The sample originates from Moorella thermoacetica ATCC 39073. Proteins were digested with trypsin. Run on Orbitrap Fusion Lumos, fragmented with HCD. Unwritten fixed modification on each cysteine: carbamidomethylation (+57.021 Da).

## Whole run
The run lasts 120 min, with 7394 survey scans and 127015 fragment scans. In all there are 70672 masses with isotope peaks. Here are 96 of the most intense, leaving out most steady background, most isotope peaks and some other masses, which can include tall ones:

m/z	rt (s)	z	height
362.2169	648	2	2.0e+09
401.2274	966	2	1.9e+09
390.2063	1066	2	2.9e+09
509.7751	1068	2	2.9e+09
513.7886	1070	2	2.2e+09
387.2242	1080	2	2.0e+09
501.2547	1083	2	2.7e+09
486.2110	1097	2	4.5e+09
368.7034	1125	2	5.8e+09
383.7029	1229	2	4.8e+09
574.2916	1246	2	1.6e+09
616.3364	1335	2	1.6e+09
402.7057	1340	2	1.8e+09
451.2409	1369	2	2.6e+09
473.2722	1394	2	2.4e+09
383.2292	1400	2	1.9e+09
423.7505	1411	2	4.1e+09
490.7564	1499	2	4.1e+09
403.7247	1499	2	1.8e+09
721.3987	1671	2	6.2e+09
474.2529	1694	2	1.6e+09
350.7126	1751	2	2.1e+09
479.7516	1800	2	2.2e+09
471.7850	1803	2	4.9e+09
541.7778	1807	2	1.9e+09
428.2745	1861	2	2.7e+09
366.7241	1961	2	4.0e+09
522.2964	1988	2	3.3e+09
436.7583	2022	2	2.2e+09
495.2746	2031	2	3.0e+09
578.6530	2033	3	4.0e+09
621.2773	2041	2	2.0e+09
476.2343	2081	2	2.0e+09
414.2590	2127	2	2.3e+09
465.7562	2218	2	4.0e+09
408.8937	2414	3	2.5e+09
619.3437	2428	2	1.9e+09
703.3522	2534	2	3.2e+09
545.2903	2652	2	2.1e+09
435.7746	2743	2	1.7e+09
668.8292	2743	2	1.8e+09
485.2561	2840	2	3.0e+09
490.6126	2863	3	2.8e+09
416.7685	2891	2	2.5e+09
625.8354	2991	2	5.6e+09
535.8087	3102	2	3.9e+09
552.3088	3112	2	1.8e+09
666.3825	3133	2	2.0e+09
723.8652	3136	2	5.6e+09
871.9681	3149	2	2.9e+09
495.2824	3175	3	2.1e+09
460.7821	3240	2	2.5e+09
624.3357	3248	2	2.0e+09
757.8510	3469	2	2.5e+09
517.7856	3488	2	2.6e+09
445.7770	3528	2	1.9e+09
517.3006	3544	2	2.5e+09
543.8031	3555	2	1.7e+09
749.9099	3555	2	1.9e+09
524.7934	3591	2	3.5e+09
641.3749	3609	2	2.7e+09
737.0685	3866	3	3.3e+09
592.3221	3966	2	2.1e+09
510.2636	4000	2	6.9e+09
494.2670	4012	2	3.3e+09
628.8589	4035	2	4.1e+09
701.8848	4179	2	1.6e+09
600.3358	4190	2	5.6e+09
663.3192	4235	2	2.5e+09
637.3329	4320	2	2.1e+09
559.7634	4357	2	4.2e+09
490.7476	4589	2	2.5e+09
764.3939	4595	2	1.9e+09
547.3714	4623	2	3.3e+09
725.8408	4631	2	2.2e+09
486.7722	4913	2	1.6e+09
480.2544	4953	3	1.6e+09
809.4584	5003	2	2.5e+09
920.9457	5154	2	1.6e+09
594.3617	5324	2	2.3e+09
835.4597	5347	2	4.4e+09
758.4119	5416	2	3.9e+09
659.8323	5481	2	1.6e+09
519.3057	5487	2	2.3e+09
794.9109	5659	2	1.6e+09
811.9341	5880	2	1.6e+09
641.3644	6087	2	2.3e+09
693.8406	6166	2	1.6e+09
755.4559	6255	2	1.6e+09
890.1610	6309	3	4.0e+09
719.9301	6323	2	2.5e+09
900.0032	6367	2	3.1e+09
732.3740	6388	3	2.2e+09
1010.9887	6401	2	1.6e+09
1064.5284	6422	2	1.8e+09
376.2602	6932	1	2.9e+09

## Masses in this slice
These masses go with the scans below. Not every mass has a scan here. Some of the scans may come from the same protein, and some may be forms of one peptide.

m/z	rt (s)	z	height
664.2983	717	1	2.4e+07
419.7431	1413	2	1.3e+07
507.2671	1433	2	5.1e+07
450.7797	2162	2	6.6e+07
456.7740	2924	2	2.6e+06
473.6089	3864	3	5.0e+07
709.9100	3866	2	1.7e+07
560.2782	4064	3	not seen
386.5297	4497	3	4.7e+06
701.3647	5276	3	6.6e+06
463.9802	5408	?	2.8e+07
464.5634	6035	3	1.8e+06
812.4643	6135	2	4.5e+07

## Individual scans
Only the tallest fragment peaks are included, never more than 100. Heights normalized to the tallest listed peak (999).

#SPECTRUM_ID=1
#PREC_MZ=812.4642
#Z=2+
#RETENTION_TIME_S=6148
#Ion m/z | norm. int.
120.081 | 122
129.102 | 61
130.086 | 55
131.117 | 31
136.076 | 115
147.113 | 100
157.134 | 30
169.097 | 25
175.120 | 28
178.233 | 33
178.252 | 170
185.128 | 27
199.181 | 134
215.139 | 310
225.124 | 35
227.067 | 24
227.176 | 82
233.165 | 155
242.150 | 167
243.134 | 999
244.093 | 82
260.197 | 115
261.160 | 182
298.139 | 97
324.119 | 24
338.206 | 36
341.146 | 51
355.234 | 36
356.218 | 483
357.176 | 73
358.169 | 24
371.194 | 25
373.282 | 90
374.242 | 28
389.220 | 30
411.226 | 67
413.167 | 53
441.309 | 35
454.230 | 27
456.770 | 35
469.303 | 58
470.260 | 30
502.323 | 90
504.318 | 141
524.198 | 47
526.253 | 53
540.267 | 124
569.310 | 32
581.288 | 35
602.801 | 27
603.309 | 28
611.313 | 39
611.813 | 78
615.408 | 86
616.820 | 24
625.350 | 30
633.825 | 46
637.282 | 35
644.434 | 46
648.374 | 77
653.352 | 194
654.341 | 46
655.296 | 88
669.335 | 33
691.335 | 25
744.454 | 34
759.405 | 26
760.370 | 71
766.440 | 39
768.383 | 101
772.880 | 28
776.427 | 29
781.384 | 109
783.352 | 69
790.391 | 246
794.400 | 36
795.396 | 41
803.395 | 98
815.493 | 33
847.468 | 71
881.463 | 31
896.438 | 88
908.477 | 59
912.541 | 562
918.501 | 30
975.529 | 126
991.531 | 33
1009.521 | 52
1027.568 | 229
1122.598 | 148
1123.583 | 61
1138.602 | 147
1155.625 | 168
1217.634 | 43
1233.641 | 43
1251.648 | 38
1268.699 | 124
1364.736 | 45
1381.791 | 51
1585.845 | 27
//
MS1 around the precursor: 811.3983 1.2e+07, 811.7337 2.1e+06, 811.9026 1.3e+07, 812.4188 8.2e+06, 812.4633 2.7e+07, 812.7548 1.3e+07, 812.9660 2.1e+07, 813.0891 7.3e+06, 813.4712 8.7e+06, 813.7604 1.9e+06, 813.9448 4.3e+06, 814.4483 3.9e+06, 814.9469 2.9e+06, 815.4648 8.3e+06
Identified fragments: {"y1-H2O": 129.10, "y1-NH3": 130.09, "y1": 147.11, "int. PA": 169.10, "int. LL-CO": 199.18, "a2": 215.14, "b2-H2O": 225.12, "int. LL": 227.18, "int. LQ": 242.15, "b2": 243.13, "int. QD": 244.09, "y2": 260.20, "int. PAE": 298.14, "b3-H2O": 338.21, "int. QDP": 341.15, "int. LLQ": 355.23, "b3": 356.22, "int. LQD": 357.18, "y3": 373.28, "int. PAEL": 411.23, "int. DPAE": 413.17, "a4": 441.31, "int. LQDP": 454.23, "y8++": 456.77, "b4": 469.30, "int. LLQD": 470.26, "y4": 502.32, "int. PAELE": 540.27, "y10-H2O++": 569.31, "y5": 615.41, "int. PAELEL": 653.35, "y6": 744.45, "y7": 815.49, "y8": 912.54, "b9": 1009.52, "y9": 1027.57, "b10": 1122.60, "y10-NH3": 1138.60, "y10": 1155.63, "b11-H2O": 1233.64, "b11": 1251.65, "y11": 1268.70, "b12": 1364.74, "y12": 1381.79}
ID: LELLQDPAELELIK
Conf.: confident

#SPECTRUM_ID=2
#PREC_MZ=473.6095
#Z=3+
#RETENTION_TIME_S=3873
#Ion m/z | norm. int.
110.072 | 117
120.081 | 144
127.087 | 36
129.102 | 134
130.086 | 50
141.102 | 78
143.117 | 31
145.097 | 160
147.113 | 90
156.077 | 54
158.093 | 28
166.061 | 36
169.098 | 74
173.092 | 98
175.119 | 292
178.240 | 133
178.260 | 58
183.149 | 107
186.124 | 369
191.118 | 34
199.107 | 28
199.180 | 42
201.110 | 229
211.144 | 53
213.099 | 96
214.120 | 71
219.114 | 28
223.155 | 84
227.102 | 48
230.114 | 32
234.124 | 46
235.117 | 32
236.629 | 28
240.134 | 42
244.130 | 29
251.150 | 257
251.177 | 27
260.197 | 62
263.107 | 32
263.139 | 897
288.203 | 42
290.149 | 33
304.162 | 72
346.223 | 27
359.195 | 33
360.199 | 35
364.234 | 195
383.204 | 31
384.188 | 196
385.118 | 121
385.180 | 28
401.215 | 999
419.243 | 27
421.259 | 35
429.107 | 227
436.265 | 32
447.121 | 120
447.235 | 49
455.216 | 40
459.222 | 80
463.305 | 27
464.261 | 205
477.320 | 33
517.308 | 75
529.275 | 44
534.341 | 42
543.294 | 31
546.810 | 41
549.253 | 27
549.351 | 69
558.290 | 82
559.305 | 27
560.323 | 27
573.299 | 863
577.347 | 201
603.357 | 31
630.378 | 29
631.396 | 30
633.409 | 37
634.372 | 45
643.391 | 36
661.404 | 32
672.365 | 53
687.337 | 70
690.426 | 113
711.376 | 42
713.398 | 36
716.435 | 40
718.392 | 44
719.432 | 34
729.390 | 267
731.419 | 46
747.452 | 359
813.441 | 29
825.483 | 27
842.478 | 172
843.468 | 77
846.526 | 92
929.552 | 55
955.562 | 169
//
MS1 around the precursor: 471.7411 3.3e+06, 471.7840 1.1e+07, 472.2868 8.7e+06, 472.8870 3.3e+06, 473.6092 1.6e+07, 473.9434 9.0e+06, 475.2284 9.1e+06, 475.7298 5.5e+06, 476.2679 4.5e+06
Identified fragments: {"H immonium": 110.07, "int. AP-CO": 141.10, "int. TA-CO": 145.10, "y1-NH3": 158.09, "int. AP": 169.10, "int. TA": 173.09, "y1": 175.12, "a2": 186.12, "int. PE-CO": 199.11, "y3++": 201.11, "b2": 214.12, "int. LH-CO": 223.16, "int. PE": 227.10, "y4++": 236.63, "int. LH": 251.15, "y2": 304.16, "int. LHL": 364.23, "y3-H2O": 383.20, "y3-NH3": 384.19, "y3": 401.22, "int. HLLG": 421.26, "a4": 436.27, "b4-NH3": 447.24, "int. VLHL": 463.31, "b4": 464.26, "int. LHLL": 477.32, "y10++": 546.81, "a5": 549.35, "b5-NH3": 560.32, "y5": 573.30, "b5": 577.35, "y11++": 603.36, "y6": 672.37, "b6": 690.43, "y7-H2O": 711.38, "y7": 729.39, "b7": 747.45, "y8": 842.48, "b8": 846.53, "b9-H2O": 929.55, "y9": 955.56}
ID: NVLHLLGVTAPER
Conf.: confident

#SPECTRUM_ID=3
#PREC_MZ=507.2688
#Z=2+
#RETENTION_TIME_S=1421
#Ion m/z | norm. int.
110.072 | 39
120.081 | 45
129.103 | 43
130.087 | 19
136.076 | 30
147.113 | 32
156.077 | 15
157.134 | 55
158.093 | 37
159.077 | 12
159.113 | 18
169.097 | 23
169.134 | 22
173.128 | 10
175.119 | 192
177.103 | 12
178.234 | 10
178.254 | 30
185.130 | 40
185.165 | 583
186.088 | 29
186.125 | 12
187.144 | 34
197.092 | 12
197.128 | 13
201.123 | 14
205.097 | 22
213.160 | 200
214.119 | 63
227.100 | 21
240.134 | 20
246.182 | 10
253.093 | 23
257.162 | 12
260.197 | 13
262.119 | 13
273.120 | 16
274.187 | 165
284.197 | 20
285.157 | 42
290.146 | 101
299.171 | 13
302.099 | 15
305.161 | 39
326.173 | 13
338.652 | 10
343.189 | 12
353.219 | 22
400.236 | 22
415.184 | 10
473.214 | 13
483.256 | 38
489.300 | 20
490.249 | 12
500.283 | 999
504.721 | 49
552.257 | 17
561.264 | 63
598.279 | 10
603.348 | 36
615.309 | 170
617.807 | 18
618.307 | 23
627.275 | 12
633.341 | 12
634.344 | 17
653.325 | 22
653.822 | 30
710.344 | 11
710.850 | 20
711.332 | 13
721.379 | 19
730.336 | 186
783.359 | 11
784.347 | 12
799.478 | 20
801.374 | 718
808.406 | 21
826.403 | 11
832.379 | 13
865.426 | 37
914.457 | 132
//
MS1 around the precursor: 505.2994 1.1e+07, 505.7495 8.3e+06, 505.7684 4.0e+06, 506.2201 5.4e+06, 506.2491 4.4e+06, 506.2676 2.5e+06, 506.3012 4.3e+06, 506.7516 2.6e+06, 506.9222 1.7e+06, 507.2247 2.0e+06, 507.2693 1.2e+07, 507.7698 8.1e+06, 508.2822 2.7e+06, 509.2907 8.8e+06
Identified fragments: {"int. LA-CO": 157.13, "y1-NH3": 158.09, "y1": 175.12, "int. LA": 185.13, "a2": 185.17, "b2": 213.16, "y2-NH3": 257.16, "y2": 274.19, "b3": 284.20, "int. ADD": 302.10, "int. PEV": 326.17, "int. LADD": 415.18, "y4-NH3": 483.26, "y4": 500.28, "y5-NH3": 598.28, "y5": 615.31, "y6": 730.34, "y7-H2O": 783.36, "y7-NH3": 784.35, "y7": 801.37, "y8": 914.46}
ID: VLADDPEVR
Conf.: confident

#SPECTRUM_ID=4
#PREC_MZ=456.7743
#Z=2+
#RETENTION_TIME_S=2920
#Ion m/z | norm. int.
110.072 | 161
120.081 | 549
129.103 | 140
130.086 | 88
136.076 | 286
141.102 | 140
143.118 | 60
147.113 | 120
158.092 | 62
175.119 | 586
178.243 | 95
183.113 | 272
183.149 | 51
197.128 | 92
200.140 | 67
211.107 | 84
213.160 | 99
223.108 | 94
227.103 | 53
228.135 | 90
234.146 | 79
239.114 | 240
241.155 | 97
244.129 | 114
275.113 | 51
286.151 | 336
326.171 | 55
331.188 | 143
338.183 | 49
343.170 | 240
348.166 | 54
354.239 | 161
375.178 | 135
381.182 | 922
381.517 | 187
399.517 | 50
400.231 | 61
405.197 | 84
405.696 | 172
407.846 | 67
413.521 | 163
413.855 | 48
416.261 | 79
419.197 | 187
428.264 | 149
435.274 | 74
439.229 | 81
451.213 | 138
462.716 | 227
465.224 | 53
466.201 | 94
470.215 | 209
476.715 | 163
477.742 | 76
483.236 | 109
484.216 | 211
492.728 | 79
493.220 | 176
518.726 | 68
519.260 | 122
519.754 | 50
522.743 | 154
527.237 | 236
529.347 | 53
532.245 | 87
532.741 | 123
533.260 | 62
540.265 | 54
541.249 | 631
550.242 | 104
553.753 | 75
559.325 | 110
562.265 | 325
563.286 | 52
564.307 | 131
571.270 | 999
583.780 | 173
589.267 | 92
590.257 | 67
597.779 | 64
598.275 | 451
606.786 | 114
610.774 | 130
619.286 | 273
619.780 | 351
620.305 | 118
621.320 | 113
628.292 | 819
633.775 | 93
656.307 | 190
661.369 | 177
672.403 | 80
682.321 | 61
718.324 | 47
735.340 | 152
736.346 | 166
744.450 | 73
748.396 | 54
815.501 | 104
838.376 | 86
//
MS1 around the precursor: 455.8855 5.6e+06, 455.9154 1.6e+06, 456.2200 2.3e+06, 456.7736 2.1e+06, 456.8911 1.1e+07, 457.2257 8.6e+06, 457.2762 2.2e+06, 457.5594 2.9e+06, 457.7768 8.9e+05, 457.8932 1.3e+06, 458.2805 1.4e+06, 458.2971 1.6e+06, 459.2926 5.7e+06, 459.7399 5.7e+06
Identified fragments: {"y1-H2O": 129.10, "y1-NH3": 130.09, "a2": 141.10, "y1": 147.11, "b5": 540.27, "y6": 744.45, "y7": 815.50}
ID: PAELELIK
Conf.: possible

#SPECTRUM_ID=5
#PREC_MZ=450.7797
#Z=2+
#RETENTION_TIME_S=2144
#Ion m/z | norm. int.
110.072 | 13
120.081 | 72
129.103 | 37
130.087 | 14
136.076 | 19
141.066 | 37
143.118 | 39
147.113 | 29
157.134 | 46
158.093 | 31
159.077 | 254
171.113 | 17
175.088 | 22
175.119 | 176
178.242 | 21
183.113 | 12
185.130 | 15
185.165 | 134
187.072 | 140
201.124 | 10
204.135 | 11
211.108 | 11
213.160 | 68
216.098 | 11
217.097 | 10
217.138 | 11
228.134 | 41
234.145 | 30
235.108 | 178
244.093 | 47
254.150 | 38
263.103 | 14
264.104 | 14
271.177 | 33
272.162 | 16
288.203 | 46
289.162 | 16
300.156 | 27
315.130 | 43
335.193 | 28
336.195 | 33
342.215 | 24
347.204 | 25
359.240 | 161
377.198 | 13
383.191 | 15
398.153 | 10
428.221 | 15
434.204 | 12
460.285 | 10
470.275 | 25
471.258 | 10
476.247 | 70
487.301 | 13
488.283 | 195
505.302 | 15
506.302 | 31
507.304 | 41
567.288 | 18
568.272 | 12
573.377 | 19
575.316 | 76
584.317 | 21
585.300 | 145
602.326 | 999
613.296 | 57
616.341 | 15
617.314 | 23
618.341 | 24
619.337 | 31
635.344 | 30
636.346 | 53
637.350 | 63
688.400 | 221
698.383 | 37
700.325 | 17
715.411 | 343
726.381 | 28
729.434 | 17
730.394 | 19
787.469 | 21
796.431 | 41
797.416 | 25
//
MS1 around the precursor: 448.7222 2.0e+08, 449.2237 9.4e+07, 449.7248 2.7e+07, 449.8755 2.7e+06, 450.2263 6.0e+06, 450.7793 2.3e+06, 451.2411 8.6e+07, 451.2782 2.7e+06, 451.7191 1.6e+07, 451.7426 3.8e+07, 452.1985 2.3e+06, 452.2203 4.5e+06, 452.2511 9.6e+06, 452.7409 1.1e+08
Identified fragments: {"y1-NH3": 158.09, "y1": 175.12, "a2": 185.17, "b2": 213.16, "y3": 347.20, "y4": 476.25, "y5": 575.32, "y6": 688.40, "y7": 787.47}
ID: LVLVEATR
Conf.: confident
Further peaks fit a co-eluting peptide: DAINEALR (2+), giving b2 187.07, y2 288.20, b3 300.16, y3 359.24, y4 488.28, y5 602.33, y6 715.41

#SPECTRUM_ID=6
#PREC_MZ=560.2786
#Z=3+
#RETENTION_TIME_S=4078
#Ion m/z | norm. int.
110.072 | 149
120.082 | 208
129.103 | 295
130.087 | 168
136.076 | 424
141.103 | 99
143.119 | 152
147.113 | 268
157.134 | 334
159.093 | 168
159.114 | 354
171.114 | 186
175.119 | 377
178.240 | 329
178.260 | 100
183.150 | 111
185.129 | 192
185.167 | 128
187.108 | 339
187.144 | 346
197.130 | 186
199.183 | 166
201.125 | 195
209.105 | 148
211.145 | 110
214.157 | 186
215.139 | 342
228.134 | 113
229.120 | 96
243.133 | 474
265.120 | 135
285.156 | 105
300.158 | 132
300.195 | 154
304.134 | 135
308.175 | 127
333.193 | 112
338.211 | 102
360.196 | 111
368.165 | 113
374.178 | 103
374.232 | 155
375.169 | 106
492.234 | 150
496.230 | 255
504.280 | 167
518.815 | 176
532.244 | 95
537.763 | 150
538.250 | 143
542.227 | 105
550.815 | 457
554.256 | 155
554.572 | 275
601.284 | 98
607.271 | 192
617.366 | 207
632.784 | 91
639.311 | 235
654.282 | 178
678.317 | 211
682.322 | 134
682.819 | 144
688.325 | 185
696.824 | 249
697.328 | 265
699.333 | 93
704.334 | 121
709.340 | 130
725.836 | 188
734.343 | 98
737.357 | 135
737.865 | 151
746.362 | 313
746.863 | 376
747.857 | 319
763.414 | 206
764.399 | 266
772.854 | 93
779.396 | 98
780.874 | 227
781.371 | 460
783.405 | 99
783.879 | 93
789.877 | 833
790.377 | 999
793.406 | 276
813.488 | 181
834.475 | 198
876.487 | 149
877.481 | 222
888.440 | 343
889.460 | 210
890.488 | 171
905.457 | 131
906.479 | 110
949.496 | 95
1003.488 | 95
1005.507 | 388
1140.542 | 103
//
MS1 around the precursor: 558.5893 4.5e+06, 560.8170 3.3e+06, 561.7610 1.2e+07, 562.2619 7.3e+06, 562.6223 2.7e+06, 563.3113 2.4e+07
Identified fragments: no assignments
ID: no peptide assigned

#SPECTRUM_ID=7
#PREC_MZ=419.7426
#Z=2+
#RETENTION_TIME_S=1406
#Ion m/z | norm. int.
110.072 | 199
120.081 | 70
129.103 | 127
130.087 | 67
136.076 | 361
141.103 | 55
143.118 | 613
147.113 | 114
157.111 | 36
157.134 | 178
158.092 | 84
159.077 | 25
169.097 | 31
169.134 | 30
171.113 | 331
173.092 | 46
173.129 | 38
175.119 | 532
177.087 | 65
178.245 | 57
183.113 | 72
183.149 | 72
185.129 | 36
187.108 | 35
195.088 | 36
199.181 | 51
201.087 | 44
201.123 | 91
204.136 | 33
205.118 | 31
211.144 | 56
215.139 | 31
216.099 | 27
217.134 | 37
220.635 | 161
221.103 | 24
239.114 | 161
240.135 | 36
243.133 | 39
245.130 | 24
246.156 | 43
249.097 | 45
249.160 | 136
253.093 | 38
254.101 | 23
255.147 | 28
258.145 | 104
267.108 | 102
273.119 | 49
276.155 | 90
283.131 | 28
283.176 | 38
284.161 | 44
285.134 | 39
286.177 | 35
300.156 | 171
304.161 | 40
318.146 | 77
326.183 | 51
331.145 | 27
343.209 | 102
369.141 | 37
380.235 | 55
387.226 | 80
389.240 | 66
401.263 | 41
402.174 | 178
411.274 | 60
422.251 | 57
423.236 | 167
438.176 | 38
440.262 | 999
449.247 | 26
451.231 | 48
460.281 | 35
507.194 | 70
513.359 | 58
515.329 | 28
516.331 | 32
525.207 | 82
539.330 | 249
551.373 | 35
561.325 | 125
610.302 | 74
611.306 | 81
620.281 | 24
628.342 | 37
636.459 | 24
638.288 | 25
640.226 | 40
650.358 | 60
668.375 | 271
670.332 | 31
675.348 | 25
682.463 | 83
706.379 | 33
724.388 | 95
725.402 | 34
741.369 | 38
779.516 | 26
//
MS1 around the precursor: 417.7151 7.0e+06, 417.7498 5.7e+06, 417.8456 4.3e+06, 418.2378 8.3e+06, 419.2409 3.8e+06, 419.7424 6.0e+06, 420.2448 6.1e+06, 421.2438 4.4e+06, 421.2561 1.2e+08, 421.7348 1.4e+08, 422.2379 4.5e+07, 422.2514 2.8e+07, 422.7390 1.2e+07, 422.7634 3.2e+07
Identified fragments: {"int. PA-CO": 141.10, "a2": 143.12, "y1-NH3": 158.09, "int. PA": 169.10, "b2": 171.11, "y1": 175.12, "int. LE-CO": 215.14, "y4++": 220.64, "int. LE": 243.13, "y2": 246.16, "b3": 300.16, "y3-NH3": 326.18, "y3": 343.21, "y4-H2O": 422.25, "y4-NH3": 423.24, "y4": 440.26, "y5": 539.33, "y6-H2O": 650.36, "y6": 668.38}
ID: GLEVPPAR
Conf.: confident

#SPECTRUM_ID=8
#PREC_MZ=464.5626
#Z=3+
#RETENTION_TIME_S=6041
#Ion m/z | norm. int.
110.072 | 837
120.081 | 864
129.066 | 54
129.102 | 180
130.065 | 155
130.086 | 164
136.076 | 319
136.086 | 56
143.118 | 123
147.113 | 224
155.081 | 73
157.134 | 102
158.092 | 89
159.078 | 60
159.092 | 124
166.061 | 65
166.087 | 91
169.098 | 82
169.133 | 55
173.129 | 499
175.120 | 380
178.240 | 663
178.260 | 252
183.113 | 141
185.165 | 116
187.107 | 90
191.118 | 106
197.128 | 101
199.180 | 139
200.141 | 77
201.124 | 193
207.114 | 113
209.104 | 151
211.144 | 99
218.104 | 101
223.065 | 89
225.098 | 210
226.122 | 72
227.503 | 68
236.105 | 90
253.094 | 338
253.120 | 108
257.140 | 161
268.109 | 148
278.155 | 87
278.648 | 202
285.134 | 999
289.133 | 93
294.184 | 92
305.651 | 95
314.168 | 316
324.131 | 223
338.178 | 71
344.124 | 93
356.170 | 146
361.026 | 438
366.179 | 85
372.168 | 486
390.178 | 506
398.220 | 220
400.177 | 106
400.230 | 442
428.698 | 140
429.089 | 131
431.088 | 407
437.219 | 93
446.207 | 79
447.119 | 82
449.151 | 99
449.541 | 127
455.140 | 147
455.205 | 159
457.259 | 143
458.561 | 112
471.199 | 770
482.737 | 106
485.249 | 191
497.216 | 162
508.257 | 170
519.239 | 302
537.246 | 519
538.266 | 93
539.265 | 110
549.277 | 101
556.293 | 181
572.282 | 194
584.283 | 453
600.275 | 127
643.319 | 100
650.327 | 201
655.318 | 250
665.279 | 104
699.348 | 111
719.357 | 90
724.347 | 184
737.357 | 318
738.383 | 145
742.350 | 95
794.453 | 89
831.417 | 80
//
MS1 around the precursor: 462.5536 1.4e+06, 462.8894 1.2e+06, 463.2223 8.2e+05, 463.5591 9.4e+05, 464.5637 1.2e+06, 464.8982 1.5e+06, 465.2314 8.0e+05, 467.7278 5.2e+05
Identified fragments: {"H immonium": 110.07, "F immonium": 120.08, "y1": 166.09, "a2": 191.12, "b4++": 236.11, "y2": 253.12, "int. AHD": 324.13, "b3": 356.17, "int. HDL": 366.18, "y3-H2O": 372.17, "y3": 390.18, "int. LFH": 398.22, "precursor-H2O+++": 458.56, "b4": 471.20, "int. SLFH": 485.25, "y4-H2O": 519.24, "y4": 537.25, "b5": 584.28, "y5": 650.33, "b6": 655.32, "y6-H2O": 719.36, "b7-H2O": 724.35, "y6": 737.36, "b7": 742.35}
ID: FAHDLASLFHSF
Conf.: probable

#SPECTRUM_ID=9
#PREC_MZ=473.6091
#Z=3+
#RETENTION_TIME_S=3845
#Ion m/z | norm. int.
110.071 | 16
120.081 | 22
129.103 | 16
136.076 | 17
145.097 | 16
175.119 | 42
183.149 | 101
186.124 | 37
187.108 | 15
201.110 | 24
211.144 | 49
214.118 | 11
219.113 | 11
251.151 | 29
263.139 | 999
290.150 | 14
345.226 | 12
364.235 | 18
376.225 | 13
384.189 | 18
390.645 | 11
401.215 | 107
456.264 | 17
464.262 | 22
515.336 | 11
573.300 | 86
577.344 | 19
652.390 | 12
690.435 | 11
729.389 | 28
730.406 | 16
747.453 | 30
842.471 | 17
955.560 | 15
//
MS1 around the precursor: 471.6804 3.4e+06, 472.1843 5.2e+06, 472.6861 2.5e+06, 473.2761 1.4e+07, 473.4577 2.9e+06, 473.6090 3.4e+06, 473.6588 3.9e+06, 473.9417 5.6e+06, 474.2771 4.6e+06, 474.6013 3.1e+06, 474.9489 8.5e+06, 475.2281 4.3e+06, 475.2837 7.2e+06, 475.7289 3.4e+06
Same precursor as scan 2 and at about the same time. Shared peaks include scan 2's b7, y1, y3, y3++, y5, y7, y8 and y9.
Identified fragments: {"H immonium": 110.07, "y1": 175.12, "a2": 186.12, "y3++": 201.11, "b2": 214.12, "int. LHL": 364.24, "y3-NH3": 384.19, "y3": 401.22, "b4": 464.26, "y5": 573.30, "b5": 577.34, "b6": 690.44, "y7": 729.39, "b7": 747.45, "y8": 842.47, "y9": 955.56}
ID: NVLHLLGVTAPER
Conf.: confident

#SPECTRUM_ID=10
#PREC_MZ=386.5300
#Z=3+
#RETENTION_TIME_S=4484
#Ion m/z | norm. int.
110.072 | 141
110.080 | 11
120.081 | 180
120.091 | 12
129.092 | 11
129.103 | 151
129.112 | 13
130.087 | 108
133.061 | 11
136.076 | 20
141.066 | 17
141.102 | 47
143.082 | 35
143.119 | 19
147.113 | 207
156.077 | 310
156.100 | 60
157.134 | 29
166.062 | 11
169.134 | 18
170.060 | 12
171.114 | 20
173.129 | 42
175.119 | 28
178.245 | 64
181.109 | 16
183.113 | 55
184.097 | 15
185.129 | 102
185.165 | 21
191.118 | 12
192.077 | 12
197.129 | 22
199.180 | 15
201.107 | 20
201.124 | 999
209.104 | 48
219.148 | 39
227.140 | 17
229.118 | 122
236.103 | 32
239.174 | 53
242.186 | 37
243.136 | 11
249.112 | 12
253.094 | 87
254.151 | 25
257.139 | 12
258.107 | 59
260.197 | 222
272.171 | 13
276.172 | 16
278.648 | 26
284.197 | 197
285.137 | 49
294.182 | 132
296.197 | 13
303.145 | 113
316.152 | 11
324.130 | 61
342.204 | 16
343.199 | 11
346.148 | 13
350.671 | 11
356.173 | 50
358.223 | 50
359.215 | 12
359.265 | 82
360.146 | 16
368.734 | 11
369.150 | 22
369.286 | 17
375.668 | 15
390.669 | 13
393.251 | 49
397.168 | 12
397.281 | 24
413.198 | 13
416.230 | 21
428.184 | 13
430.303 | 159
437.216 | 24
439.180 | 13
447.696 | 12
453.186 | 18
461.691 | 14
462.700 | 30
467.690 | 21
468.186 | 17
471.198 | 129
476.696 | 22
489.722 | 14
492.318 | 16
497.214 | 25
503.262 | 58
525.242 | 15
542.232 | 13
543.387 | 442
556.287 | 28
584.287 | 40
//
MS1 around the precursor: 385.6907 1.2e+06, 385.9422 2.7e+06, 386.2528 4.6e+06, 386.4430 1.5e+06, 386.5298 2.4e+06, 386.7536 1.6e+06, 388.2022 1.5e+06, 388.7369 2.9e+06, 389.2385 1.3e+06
Against scan 8, this peptide measures about 234.10 Da lighter. Shared peaks include that scan's b3, b4, b4++ and b5. Moved by the same mass: that scan's y3 to 156.08 (y1 here), y4 to 303.15 (y2 here), y5 to 416.23 (y3 here), y6 to 503.26 (y4 here).
Identified fragments: {"H immonium": 110.07, "F immonium": 120.08, "y1": 156.08, "a2": 191.12, "b4++": 236.10, "y5-H2O++": 278.65, "y2-H2O": 285.14, "y2": 303.15, "b3": 356.17, "y3": 416.23, "b4-H2O": 453.19, "b4": 471.20, "y4": 503.26, "y5-H2O": 556.29, "b5": 584.29}
ID: FAHDLASLFH
Conf.: confident

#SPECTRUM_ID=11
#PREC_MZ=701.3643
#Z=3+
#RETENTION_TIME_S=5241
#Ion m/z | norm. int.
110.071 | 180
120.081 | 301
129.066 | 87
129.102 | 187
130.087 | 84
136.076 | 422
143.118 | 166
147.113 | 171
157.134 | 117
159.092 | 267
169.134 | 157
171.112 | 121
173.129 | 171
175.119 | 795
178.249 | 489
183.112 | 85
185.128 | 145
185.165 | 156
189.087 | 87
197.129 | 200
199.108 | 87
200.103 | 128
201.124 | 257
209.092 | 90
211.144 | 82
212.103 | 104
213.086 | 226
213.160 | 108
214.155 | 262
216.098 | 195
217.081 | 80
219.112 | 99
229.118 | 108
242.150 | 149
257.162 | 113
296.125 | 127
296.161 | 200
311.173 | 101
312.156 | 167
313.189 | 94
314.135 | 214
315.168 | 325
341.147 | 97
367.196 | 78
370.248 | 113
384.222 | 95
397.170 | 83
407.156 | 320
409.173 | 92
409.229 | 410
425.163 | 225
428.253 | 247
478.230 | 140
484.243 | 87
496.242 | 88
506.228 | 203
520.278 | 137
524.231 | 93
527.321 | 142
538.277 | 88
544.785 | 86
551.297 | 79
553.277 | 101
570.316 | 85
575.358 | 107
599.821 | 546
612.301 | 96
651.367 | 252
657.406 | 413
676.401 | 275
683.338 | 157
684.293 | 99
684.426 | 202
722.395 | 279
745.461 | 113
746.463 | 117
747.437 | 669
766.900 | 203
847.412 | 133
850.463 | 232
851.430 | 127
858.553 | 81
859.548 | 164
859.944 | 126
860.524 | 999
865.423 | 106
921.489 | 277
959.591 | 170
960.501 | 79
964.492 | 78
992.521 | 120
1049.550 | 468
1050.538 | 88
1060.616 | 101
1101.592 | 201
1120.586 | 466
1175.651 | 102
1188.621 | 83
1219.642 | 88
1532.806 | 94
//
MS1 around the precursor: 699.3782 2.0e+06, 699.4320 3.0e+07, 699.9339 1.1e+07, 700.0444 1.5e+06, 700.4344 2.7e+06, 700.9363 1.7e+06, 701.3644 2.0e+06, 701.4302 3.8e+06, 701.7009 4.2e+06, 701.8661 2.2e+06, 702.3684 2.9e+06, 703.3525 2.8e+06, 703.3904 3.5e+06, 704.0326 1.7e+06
Identified fragments: {"H immonium": 110.07, "W immonium": 159.09, "y1": 175.12, "int. AGA": 200.10, "a2": 214.16, "b2": 242.15, "int. PDT-H2O": 296.13, "b3-NH3": 296.16, "b3": 313.19, "int. PDT": 314.14, "b4-NH3": 367.20, "b4": 384.22, "y3": 409.23, "int. PDTVA": 484.24, "y4": 538.28, "b5-NH3": 553.28, "y5": 651.37, "y6": 722.40, "y15++": 766.90, "y7": 850.46, "y16-NH3++": 851.43, "y16++": 859.94, "b8-H2O": 865.42, "y8": 921.49, "b19++": 964.49, "y9": 992.52, "y10": 1049.55, "y11": 1120.59, "y12": 1219.64, "y15": 1532.81}
ID: QIAAWPDTVAGAAQALEPHR
Conf.: confident

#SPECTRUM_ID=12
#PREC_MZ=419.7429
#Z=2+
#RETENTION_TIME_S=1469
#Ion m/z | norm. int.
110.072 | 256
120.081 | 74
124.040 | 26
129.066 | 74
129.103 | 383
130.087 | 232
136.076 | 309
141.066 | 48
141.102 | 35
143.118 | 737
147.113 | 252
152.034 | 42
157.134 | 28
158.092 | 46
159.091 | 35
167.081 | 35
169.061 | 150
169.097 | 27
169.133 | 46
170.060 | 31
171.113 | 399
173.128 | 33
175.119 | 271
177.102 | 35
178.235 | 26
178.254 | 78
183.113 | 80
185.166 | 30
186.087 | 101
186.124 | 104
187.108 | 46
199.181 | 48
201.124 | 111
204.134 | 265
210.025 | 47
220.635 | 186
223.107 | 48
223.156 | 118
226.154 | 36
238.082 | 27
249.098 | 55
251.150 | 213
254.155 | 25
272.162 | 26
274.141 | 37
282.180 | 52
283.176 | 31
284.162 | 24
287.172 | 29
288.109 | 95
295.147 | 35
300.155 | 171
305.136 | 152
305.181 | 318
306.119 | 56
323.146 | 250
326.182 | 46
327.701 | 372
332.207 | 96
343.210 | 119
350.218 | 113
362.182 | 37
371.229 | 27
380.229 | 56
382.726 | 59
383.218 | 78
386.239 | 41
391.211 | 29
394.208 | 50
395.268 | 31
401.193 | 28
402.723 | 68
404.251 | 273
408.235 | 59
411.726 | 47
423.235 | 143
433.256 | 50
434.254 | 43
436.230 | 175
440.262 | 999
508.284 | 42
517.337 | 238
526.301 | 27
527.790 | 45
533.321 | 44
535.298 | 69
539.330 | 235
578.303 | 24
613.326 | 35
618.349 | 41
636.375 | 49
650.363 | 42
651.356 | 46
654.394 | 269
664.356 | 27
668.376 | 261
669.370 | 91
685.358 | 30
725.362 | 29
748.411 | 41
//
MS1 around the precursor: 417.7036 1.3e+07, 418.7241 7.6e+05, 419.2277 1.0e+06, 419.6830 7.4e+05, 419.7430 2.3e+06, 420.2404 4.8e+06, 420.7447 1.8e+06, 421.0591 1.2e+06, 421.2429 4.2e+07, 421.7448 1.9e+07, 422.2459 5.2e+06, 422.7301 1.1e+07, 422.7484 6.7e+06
Same precursor as scan 7. Recurring here: scan 7's b2, b3, y1, y3, y4, y4++, y5 and y6.
Identified fragments: {"a2": 143.12, "y1-NH3": 158.09, "b2": 171.11, "y1": 175.12, "y4++": 220.64, "a3": 272.16, "b3": 300.16, "y3-NH3": 326.18, "y3": 343.21, "y4-NH3": 423.24, "y4": 440.26, "y5": 539.33, "y6-H2O": 650.36, "y6": 668.38}
ID: GLEVPPAR
Conf.: confident

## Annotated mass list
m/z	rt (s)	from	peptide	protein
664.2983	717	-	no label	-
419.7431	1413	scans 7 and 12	GLEVPPAR	argS
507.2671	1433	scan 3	VLADDPEVR	argS
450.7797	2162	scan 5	LVLVEATR	argS
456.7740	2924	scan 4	PAELELIK (only a guess)	argS, if the peptide is right
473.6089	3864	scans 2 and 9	NVLHLLGVTAPER	argS
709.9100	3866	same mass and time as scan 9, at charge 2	NVLHLLGVTAPER	argS
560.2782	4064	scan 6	no label	-
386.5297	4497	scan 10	FAHDLASLFH	argS
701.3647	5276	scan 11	QIAAWPDTVAGAAQALEPHR	argS
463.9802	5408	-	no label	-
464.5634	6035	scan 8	FAHDLASLFHSF	argS
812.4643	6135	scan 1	LELLQDPAELELIK	argS

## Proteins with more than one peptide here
- Scans 1, 2, 3, 5, 7, 8, 9, 10, 11 and 12: 8 peptides of Arginine--tRNA ligase (argS, Q2RFU7). These scans cover residues 458-465, 469-502, 506-517, 523-531, 535-542 and 547-559 of its 560 residues. Scan 4 may belong here too.